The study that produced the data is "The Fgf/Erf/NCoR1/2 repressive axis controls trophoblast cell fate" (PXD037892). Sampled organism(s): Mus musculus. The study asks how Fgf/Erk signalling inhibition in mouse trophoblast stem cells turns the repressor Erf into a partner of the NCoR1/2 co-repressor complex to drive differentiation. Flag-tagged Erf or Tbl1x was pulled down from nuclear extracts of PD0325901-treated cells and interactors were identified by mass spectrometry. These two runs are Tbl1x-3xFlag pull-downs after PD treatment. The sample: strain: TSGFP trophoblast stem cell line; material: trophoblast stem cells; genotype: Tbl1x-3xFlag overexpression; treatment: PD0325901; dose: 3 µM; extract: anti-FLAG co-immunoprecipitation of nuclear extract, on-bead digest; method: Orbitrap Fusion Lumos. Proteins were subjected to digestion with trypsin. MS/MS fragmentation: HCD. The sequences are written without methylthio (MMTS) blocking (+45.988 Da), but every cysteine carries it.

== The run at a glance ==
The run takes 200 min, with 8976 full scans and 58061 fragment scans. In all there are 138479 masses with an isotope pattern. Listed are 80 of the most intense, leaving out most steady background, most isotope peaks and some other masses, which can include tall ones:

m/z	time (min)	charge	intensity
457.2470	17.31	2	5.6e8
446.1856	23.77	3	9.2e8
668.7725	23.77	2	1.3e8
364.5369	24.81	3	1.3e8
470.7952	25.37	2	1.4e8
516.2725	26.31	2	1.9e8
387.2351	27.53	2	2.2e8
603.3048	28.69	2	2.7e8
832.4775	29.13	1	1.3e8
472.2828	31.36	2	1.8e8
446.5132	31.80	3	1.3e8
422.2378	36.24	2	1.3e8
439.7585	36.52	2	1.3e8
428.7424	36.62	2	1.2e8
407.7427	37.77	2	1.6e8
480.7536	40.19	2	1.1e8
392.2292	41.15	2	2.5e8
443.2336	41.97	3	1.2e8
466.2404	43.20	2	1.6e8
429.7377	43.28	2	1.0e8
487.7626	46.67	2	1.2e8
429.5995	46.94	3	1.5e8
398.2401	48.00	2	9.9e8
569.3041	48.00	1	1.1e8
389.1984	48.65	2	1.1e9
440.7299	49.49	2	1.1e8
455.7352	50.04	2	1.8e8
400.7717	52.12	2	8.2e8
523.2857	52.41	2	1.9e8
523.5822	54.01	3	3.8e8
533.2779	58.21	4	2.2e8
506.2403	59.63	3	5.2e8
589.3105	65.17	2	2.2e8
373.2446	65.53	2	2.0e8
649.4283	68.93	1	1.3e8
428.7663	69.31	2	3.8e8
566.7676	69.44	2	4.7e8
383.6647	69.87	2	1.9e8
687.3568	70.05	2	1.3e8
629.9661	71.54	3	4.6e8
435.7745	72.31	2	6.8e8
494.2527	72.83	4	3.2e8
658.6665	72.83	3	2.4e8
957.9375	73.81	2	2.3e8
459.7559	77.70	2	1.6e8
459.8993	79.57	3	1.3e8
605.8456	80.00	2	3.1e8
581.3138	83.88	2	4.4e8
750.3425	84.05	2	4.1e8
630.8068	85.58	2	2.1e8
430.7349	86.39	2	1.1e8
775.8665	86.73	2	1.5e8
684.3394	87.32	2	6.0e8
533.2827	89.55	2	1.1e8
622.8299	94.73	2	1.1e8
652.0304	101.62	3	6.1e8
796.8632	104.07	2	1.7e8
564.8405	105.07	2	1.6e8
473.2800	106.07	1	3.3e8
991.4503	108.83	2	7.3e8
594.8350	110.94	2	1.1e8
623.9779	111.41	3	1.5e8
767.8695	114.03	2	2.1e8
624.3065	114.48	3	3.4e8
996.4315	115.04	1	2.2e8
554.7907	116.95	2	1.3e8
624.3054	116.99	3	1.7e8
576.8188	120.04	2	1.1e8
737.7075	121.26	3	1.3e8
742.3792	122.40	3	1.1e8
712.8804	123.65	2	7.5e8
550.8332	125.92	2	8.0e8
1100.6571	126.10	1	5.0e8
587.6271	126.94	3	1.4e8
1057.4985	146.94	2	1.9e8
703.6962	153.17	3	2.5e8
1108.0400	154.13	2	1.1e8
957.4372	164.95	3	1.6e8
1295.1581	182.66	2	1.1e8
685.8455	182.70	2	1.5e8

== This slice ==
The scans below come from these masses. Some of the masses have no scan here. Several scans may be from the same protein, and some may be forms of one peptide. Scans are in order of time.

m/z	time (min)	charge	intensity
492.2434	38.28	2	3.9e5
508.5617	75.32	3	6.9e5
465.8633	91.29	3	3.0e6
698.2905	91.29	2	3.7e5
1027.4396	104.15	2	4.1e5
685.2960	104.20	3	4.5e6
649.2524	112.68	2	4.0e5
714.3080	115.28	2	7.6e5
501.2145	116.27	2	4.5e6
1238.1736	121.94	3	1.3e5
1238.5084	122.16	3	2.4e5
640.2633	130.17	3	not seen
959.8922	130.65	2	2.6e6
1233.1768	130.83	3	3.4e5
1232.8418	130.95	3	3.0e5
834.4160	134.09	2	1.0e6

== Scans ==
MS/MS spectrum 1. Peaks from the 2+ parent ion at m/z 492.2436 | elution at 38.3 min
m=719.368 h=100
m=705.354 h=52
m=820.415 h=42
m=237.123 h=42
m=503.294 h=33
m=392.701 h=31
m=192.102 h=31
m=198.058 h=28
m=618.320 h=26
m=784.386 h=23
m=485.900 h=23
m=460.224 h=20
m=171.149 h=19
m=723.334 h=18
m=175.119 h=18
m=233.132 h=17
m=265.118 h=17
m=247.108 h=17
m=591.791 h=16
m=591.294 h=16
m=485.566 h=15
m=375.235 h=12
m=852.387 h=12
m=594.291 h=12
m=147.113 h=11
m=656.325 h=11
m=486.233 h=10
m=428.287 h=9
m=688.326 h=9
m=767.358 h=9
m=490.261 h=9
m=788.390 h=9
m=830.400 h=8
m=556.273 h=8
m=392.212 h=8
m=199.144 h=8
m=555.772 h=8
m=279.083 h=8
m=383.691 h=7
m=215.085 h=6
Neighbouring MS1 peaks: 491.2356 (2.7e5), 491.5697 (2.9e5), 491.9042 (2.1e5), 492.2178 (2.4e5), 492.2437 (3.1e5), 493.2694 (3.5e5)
Annotation: y1 175.12, y4 503.29, y5 618.32, y6 719.37, y7 820.42, b2 265.12, b2-H2O 247.11, a2 237.12
Sequence: YTTDSQLR (prob. 0.99)
Protein: Plasminogen (Plg, P20918)

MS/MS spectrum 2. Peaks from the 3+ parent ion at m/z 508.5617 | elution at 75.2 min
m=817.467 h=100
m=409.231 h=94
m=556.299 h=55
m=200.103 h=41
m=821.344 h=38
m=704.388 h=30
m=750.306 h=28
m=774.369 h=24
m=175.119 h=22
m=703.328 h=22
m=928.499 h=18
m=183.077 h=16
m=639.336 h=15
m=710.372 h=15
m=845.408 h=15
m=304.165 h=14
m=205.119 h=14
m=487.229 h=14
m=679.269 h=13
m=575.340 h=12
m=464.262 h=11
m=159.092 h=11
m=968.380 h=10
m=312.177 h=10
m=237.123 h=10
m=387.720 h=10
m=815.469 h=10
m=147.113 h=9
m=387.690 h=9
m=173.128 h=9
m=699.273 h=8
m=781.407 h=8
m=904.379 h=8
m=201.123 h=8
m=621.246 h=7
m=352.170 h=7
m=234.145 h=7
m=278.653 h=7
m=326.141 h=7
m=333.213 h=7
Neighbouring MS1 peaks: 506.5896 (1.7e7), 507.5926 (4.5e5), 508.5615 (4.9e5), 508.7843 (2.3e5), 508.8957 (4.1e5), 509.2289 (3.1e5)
Annotation: y1 175.12, y2 312.18, y3 409.23, y3++ 205.12, y4 556.30, y4++ 278.65, y5 703.33, y5++ 352.17, y6 774.37, y6++ 387.69, y7 845.41, b5 679.27, b6 750.31, b7 821.34, b8 968.38, y5-CH4SO 639.34, y6-CH4SO 710.37, y7-CH4SO 781.41, b8-CH4SO 904.38, p-CH4SO+++ 487.23, Imm-W 159.09
Sequence: KCQSWAAM(+15.99)FPHR (prob. 0.99)
Protein: Plasminogen (Plg, P20918)

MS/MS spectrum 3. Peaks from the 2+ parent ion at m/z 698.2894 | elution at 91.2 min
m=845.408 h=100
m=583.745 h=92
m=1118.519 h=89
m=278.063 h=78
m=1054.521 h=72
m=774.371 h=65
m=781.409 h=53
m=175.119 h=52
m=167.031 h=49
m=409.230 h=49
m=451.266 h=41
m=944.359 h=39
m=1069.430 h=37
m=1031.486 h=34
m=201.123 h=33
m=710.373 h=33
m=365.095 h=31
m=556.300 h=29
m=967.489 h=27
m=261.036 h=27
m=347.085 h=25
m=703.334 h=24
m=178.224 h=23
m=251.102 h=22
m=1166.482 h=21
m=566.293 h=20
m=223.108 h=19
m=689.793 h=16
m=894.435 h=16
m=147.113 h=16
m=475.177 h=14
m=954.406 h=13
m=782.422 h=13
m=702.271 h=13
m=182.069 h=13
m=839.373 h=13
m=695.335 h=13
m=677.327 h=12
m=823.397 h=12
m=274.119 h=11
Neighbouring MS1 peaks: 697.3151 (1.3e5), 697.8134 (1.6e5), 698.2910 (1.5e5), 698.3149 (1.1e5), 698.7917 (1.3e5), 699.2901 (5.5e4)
Compared with scan 2, this peptide measures about 128.10 Da lighter. The peaks in common include that scan's y1, y3, y4, y5, y6 and y7.
Annotation: y1 175.12, y3 409.23, y4 556.30, y5 703.33, y6 774.37, y7 845.41, y8 1031.49, y9 1118.52, b2 278.06, b3 365.10, y6-CH4SO 710.37, y7-CH4SO 781.41, y8-CH4SO 967.49, y9-CH4SO 1054.52, b2-NH3 261.04, b3-H2O 347.09, int(SW) 274.12
Sequence: CQSWAAM(+15.99)FPHR (prob. 0.99)
Protein: Plasminogen (Plg, P20918)

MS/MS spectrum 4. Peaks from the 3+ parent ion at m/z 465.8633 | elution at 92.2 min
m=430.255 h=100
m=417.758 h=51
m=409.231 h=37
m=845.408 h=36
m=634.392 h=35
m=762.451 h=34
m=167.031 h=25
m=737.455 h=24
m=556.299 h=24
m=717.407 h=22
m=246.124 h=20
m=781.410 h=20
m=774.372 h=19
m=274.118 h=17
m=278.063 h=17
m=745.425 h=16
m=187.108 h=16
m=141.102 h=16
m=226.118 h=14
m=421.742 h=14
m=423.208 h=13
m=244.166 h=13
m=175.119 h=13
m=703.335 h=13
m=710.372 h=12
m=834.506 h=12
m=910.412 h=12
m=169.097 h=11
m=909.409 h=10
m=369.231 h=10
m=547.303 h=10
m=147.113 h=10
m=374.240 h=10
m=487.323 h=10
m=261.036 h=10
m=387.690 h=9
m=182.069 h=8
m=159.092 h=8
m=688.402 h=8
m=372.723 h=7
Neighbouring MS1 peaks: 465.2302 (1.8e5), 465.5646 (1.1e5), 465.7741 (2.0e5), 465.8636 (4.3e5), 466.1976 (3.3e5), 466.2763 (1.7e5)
Same neutral mass as scan 3, in a different charge state. The peaks in common include scan 3's b2, y1, y3, y4, y5, y6 and y7.
Annotation: y1 175.12, y3 409.23, y4 556.30, y5 703.34, y6 774.37, y6++ 387.69, y7 845.41, y7++ 423.21, b2 278.06, y6-CH4SO 710.37, y7-CH4SO 781.41, b2-NH3 261.04, Imm-W 159.09
Sequence: CQSWAAM(+15.99)FPHR (prob. 0.99)
Protein: Plasminogen (Plg, P20918)
Another precursor seems to contribute: APQFINLK, 2+, precursor 465.77. Ions: y1 147.11, b2 169.10, y3 374.24, y4 487.32, y5 634.39, y6 762.45

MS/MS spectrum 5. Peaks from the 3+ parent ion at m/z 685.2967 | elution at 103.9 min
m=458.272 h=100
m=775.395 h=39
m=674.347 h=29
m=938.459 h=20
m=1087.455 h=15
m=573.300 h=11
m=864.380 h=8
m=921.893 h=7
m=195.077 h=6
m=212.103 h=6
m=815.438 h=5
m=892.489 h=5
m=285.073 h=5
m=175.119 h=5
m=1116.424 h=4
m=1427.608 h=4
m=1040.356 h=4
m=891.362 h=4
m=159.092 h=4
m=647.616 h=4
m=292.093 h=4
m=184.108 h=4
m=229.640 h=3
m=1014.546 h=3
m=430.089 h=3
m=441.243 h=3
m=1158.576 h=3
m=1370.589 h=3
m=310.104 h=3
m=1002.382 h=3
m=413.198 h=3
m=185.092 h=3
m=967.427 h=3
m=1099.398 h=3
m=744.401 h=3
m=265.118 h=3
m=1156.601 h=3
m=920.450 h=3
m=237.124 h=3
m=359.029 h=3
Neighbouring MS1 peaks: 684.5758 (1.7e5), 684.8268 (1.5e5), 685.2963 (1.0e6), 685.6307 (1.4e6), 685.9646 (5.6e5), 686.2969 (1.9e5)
Annotation: y1 175.12, y4 458.27, y4++ 229.64, y5 573.30, y6 674.35, y7 775.40, y8 938.46, y9 1087.46, y11 1370.59, y12 1427.61, y15++ 864.38, y16++ 921.89, b2 212.10, b9 967.43, b10 1116.42, y4-NH3 441.24, y8-H2O 920.45, b2-NH3 195.08, b3-NH3 310.10, b10-NH3 1099.40, a2 184.11, int(PS) 185.09, int(YT-CO) 237.12, int(YT) 265.12, Imm-W 159.09
Sequence: NPDGDKGPWCYTTDPSVR (prob. 0.99)
Protein: Plasminogen (Plg, P20918)

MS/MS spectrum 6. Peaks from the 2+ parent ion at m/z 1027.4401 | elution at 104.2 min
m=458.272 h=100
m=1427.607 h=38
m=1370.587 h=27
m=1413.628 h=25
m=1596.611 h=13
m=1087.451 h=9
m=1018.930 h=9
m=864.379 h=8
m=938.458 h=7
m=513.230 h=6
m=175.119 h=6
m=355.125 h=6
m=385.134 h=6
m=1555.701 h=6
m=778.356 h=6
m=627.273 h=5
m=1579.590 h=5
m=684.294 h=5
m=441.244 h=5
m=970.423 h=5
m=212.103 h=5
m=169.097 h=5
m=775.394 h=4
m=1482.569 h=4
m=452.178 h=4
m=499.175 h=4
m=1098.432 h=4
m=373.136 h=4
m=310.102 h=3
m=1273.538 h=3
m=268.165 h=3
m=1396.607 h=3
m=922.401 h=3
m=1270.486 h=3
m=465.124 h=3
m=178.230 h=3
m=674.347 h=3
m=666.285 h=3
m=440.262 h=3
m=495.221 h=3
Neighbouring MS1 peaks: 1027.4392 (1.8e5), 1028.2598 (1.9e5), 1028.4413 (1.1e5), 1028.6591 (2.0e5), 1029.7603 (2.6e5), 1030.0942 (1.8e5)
The same neutral mass as scan 5, at another charge and at about the same time. The peaks in common include that scan's y4, y6, y7, y8, y9, y11, y12 and y15++.
Annotation: y1 175.12, y4 458.27, y6 674.35, y7 775.39, y8 938.46, y9 1087.45, y10 1273.54, y11 1370.59, y12 1427.61, y13 1555.70, y13++ 778.36, y15++ 864.38, y17++ 970.42, b2 212.10, b5 499.18, b6 627.27, b7 684.29, b14 1596.61, y4-H2O 440.26, y4-NH3 441.24, b3-NH3 310.10, b7-H2O 666.29, b14-NH3 1579.59, p-NH3++ 1018.93, int(PDGD) 385.13, int(PDGDK) 513.23
Sequence: NPDGDKGPWCYTTDPSVR (prob. 0.99)
Protein: Plasminogen (Plg, P20918)

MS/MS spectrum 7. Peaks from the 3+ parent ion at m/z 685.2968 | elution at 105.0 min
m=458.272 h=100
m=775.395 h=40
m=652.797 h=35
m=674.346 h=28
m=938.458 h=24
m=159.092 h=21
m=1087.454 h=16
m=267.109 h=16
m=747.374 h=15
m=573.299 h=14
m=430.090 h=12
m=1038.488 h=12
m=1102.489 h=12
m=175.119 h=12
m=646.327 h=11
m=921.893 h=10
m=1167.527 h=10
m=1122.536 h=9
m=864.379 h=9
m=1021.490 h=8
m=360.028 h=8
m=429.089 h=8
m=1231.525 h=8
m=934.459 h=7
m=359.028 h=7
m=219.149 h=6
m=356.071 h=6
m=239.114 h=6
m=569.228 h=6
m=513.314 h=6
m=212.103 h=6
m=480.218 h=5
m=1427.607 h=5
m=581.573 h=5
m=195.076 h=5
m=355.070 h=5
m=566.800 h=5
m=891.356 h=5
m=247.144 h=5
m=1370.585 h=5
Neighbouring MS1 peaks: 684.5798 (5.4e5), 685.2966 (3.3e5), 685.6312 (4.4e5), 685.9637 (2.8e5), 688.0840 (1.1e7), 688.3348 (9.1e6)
Same precursor as scan 5. The peaks in common include scan 5's y6, y7, y8, y9, y11, y12, y15++ and y16++.
Annotation: y1 175.12, y4 458.27, y5 573.30, y6 674.35, y7 775.40, y8 938.46, y9 1087.45, y11 1370.59, y12 1427.61, y15++ 864.38, y16++ 921.89, b2 212.10, b2-NH3 195.08, Imm-W 159.09
Sequence: NPDGDKGPWCYTTDPSVR (prob. 0.99)
Protein: Plasminogen (Plg, P20918)

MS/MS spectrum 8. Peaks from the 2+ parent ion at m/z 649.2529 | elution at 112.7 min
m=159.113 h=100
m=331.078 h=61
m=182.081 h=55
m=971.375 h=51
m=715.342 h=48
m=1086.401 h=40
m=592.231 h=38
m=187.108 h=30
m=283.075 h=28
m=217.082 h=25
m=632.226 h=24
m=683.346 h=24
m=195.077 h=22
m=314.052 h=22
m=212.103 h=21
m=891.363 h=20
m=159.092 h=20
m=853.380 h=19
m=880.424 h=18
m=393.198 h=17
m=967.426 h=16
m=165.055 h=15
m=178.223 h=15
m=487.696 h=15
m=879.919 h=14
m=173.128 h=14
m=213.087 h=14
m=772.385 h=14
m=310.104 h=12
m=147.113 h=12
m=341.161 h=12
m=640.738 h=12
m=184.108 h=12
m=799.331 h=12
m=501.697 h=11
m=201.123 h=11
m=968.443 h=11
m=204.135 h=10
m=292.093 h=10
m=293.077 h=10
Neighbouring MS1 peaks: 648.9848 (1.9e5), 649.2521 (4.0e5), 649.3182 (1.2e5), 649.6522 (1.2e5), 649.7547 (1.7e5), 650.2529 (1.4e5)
Compared with scan 6, the neutral mass is about 756.37 Da lighter. Shared peaks include that scan's b2. Moved by the same mass, divided by the ion's charge: that scan's y8 to 182.08 (y1 here), y9 to 331.08 (y2 here), y13 to 799.33 (y6 here), y17++ to 592.23 (y10++ here).
Annotation: y1 182.08, y2 331.08, y6 799.33, y8 971.38, y9 1086.40, y10++ 592.23, b2 212.10, b9 967.43, b2-NH3 195.08, b3-NH3 310.10, a2 184.11, p-NH3++ 640.74, int(GPW) 341.16, Imm-W 159.09
Sequence: NPDGDKGPWCY (prob. 0.99)
Protein: Plasminogen (Plg, P20918)

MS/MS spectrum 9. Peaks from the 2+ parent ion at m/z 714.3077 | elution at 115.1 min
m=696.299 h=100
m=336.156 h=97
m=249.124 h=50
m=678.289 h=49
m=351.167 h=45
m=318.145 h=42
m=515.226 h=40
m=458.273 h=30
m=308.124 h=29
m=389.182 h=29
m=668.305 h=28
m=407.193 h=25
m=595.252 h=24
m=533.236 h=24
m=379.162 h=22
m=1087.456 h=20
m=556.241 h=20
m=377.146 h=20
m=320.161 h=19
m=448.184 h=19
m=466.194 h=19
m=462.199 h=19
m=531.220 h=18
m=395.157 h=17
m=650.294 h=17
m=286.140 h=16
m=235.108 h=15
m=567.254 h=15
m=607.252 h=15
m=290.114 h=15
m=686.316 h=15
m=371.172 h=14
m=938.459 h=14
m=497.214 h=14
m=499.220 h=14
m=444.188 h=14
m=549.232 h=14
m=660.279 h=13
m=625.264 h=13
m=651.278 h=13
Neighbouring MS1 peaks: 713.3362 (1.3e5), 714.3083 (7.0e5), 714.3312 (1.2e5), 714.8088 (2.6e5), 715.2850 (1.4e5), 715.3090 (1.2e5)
Relative to scan 6, the neutral mass is about 626.26 Da lighter. Recurring here: that scan's y4, y8 and y9.
Annotation: y4 458.27, y8 938.46, y9 1087.46
Sequence: GPWCYTTDPSVR (prob. 0.90)
Protein: Plasminogen (Plg, P20918)

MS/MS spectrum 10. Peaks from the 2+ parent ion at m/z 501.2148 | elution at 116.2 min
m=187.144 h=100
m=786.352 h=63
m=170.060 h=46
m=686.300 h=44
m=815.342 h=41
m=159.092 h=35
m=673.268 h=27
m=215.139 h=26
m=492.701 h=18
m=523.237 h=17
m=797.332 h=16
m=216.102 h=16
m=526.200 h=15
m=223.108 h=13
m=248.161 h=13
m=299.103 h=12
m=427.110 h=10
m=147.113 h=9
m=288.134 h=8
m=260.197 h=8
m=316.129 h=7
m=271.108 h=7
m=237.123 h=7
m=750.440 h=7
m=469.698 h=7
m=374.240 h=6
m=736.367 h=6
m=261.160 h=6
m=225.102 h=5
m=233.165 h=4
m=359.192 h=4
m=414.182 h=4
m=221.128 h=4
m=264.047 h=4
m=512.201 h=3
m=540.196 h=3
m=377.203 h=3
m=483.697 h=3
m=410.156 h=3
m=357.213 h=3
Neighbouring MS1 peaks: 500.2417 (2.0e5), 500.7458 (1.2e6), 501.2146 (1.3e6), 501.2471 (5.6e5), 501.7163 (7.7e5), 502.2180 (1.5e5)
Annotation: y1 147.11, y2 260.20, y3 374.24, y4 523.24, y5 686.30, y6 815.34, b2 316.13, y3-NH3 357.21, y6-H2O 797.33, a2 288.13, p-NH3++ 492.70, int(YCN) 427.11, int(YCNL) 540.20, Imm-W 159.09
Sequence: WEYCNLK (prob. 0.99)
Protein: Plasminogen (Plg, P20918)

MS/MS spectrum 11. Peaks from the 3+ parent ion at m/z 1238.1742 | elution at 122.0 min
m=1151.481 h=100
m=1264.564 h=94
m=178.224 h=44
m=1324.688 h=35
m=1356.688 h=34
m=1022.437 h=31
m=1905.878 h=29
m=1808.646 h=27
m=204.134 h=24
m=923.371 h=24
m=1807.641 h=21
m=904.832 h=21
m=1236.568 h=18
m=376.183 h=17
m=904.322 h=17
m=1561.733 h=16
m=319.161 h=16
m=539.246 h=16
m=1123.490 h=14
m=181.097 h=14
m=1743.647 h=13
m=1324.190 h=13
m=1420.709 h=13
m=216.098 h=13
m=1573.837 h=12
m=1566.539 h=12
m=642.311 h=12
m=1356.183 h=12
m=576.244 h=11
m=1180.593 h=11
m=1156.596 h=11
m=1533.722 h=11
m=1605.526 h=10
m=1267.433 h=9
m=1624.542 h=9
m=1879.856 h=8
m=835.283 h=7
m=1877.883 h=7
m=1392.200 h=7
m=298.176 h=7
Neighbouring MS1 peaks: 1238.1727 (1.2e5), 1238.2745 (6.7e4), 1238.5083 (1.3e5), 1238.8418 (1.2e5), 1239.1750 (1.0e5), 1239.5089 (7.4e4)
Annotation: y2 204.13, y3 319.16, y4 376.18, y5 539.25, y7 835.28, y11 1267.43, y14 1566.54, y17 1807.64, y17++ 904.32, b9 923.37, b10 1022.44, b11 1151.48, b11++ 576.24, b12 1264.56, b15 1561.73, b18 1905.88, y17-CH4SO 1743.65, a11 1123.49, a12 1236.57, a18 1877.88, int(SQ) 216.10, int(PTV) 298.18, int(PTVSQE) 642.31, y17 isotope 1808.65
Sequence: RCSETGGSVVELPTVSQEPSGPSDSETDCM(+15.99)YGN(+0.98)GK (prob. 0.90)
Protein: Plasminogen (Plg, P20918)

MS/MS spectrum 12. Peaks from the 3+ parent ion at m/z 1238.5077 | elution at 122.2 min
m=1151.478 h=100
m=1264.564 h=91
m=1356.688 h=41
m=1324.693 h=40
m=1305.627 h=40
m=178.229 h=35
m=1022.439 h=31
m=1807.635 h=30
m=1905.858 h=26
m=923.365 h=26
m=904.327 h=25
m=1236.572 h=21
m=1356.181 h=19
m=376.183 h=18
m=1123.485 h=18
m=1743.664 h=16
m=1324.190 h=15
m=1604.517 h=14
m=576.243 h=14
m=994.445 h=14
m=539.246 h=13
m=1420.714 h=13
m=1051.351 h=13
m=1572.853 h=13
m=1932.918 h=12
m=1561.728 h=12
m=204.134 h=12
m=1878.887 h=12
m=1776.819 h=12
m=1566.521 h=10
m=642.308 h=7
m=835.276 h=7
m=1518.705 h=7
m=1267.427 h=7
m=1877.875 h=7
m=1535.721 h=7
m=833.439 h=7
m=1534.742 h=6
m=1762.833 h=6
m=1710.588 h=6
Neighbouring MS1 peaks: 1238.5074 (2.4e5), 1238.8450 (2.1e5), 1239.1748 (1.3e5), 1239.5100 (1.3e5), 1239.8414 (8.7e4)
Annotation: y2 204.13, y4 376.18, y5 539.25, y7 835.28, y9 1051.35, y11 1267.43, y14 1566.52, y16 1710.59, y17 1807.64, y17++ 904.33, b9 923.37, b10 1022.44, b11 1151.48, b11++ 576.24, b12 1264.56, b15 1561.73, b17 1776.82, b18 1905.86, a10 994.45, a11 1123.49, a12 1236.57, a18 1877.88, int(PTVSQE) 642.31, a18 isotope 1878.89
Sequence: RCSETGGSVVELPTVSQEPSGPSDSETDCM(+15.99)YGN(+0.98)GK via the M+1 peak (prob. 0.90)
Protein: Plasminogen (Plg, P20918)

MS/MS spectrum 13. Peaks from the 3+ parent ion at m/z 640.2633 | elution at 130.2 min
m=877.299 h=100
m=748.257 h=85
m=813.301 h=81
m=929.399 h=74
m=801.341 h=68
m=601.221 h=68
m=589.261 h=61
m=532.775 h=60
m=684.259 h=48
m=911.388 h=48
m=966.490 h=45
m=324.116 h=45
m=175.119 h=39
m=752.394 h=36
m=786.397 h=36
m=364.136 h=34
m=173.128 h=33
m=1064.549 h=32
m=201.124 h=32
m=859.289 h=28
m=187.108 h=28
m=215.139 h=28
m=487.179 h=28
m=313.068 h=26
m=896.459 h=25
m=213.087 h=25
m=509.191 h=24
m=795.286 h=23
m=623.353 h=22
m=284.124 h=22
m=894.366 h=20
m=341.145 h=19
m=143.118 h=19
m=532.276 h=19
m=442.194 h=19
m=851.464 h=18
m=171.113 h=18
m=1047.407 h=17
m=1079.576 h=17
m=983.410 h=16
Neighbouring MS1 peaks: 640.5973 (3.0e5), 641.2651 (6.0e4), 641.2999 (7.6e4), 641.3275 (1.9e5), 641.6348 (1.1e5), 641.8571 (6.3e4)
Annotation: y1 175.12, y2 324.12, y3 487.18, y4 601.22, y5 748.26, y6 877.30, y8 1047.41, b4 442.19, b5 589.26, b7 801.34, b9 929.40, y5-CH4SO 684.26, y6-CH4SO 813.30, y6-H2O 859.29, y8-CH4SO 983.41, b9-H2O 911.39, a2 171.11, int(PD) 213.09, int(PDA) 284.12, int(YC) 313.07, int(PEN) 341.15
Sequence: TPENFPDAGLEM(+15.99)NYCR (prob. 0.99)
Protein: Plasminogen (Plg, P20918)

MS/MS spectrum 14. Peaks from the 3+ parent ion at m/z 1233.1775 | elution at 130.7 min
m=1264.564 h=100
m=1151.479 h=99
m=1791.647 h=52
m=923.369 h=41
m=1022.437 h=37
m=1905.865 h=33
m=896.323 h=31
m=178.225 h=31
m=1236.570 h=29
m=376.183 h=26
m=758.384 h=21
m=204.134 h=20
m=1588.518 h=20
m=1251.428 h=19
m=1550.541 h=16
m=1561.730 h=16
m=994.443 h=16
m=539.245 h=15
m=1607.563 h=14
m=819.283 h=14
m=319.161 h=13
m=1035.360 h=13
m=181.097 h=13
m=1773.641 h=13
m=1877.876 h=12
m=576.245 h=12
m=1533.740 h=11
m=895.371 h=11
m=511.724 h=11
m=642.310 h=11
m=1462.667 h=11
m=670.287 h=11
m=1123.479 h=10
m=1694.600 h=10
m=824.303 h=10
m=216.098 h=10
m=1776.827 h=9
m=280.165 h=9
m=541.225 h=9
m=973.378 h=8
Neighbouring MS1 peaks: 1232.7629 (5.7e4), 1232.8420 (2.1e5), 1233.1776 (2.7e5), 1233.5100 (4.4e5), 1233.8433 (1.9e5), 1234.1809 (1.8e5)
Annotation: y2 204.13, y3 319.16, y4 376.18, y5 539.25, y6 670.29, y7 819.28, y9 1035.36, y11 1251.43, y14 1550.54, y15 1607.56, y16 1694.60, y17 1791.65, y17++ 896.32, b8 824.30, b9 923.37, b10 1022.44, b10++ 511.72, b11 1151.48, b11++ 576.25, b12 1264.56, b14 1462.67, b15 1561.73, b17 1776.83, b18 1905.87, y17-H2O 1773.64, a9 895.37, a10 994.44, a11 1123.48, a12 1236.57, a15 1533.74, a18 1877.88, int(SQ) 216.10, int(PSGPSD) 541.23, int(PTVSQE) 642.31
Sequence: RCSETGGSVVELPTVSQEPSGPSDSETDCMYGN(+0.98)GK via the M+1 peak (prob. 0.90)
Protein: Plasminogen (Plg, P20918)

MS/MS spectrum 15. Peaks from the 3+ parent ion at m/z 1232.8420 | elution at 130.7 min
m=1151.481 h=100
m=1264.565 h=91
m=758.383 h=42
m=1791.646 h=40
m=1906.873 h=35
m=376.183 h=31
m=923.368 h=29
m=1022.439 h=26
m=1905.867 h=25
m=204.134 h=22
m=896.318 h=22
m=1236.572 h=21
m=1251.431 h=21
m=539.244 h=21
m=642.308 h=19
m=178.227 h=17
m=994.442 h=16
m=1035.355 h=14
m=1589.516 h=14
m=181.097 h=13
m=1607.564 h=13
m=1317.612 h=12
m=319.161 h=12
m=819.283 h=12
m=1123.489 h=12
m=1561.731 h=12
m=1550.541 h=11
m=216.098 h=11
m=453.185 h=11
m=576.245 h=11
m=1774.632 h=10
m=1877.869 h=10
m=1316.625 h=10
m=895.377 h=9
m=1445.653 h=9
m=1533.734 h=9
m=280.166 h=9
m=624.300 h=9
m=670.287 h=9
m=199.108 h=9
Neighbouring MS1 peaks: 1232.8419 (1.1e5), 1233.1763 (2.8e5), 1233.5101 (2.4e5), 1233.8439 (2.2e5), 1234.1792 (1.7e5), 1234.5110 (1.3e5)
Compared with scan 11, this peptide measures about 16.00 Da lighter. Recurring here: scan 11's b11++, b12, b15, b18, y2, y3, y4 and y5. Moved by the same mass: that scan's y7 to 819.28, y11 to 1251.43, y14 to 1550.54, y17 to 1791.65.
Annotation: y2 204.13, y3 319.16, y4 376.18, y5 539.24, y6 670.29, y7 819.28, y9 1035.36, y11 1251.43, y14 1550.54, y15 1607.56, y17 1791.65, b9 923.37, b10 1022.44, b11 1151.48, b11++ 576.25, b12 1264.57, b15 1561.73, b18 1905.87, y17-NH3 1774.63, b9-H2O++ 453.19, a9 895.38, a10 994.44, a11 1123.49, a12 1236.57, a15 1533.73, a18 1877.87, int(PT-H2O) 181.10, int(PT) 199.11, int(SQ) 216.10, int(PTVSQE) 642.31, b18 isotope 1906.87
Sequence: RCSETGGSVVELPTVSQEPSGPSDSETDCMYGN(+0.98)GK (prob. 0.90)
Protein: Plasminogen (Plg, P20918)

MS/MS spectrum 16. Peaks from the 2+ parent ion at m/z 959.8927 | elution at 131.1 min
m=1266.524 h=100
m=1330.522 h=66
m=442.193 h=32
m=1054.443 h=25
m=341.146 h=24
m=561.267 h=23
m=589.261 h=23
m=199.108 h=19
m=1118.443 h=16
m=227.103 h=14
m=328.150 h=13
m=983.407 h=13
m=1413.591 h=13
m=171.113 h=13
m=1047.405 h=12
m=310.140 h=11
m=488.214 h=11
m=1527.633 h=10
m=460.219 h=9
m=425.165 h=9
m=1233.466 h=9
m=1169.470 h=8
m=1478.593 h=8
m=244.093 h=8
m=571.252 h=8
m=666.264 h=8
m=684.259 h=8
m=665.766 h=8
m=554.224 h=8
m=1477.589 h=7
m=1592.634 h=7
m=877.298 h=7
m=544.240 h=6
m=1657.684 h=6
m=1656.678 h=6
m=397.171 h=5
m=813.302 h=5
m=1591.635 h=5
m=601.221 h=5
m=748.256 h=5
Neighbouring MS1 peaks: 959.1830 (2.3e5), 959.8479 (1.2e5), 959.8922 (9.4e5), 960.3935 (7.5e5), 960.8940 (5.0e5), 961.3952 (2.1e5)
The same neutral mass as scan 13, at another charge. Shared peaks include that scan's b4, b5, y4, y5, y6 and y8.
Annotation: y4 601.22, y5 748.26, y6 877.30, y8 1047.41, y9 1118.44, y10 1233.47, y11 1330.52, y11++ 665.77, y12 1477.59, y13 1591.64, b2 199.11, b3 328.15, b4 442.19, b5 589.26, y5-CH4SO 684.26, y6-CH4SO 813.30, y8-CH4SO 983.41, y9-CH4SO 1054.44, y10-CH4SO 1169.47, y11-CH4SO 1266.52, y12-CH4SO 1413.59, y13-CH4SO 1527.63, y14-CH4SO 1656.68, b3-H2O 310.14, b4-NH3 425.17, b5-H2O 571.25, a2 171.11, a5 561.27, int(PE) 227.10, int(EN) 244.09, int(PEN) 341.15, int(PENF) 488.21, y11++ isotope 666.26, y12 isotope 1478.59, y13 isotope 1592.63, y14-CH4SO isotope 1657.68
Sequence: TPENFPDAGLEM(+15.99)NYCR (prob. 0.99)
Protein: Plasminogen (Plg, P20918)

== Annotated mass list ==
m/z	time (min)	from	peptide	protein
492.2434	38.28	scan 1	YTTDSQLR	Plg
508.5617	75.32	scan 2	KCQSWAAM(+15.99)FPHR	Plg
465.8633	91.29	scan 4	CQSWAAM(+15.99)FPHR	Plg
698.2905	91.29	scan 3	CQSWAAM(+15.99)FPHR	Plg
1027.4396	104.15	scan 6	NPDGDKGPWCYTTDPSVR	Plg
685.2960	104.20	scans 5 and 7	NPDGDKGPWCYTTDPSVR	Plg
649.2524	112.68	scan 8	NPDGDKGPWCY	Plg
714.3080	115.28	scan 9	GPWCYTTDPSVR	Plg
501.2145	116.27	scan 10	WEYCNLK	Plg
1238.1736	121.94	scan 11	RCSETGGSVVELPTVSQEPSGPSDSETDCM(+15.99)YGN(+0.98)GK	Plg
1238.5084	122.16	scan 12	RCSETGGSVVELPTVSQEPSGPSDSETDCM(+15.99)YGN(+0.98)GK via the M+1 peak	Plg
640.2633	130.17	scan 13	TPENFPDAGLEM(+15.99)NYCR	Plg
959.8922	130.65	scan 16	TPENFPDAGLEM(+15.99)NYCR	Plg
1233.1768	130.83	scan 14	RCSETGGSVVELPTVSQEPSGPSDSETDCMYGN(+0.98)GK via the M+1 peak	Plg
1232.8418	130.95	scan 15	RCSETGGSVVELPTVSQEPSGPSDSETDCMYGN(+0.98)GK	Plg
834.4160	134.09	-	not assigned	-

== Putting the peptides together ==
- Scans 1, 2, 3, 4, 5, 6, 7, 8, 9, 10, 11, 12, 13, 14, 15 and 16: 9 peptides of Plasminogen (Plg, P20918). These scans cover residues 336-343, 397-408 and 412-487 of its 812 residues.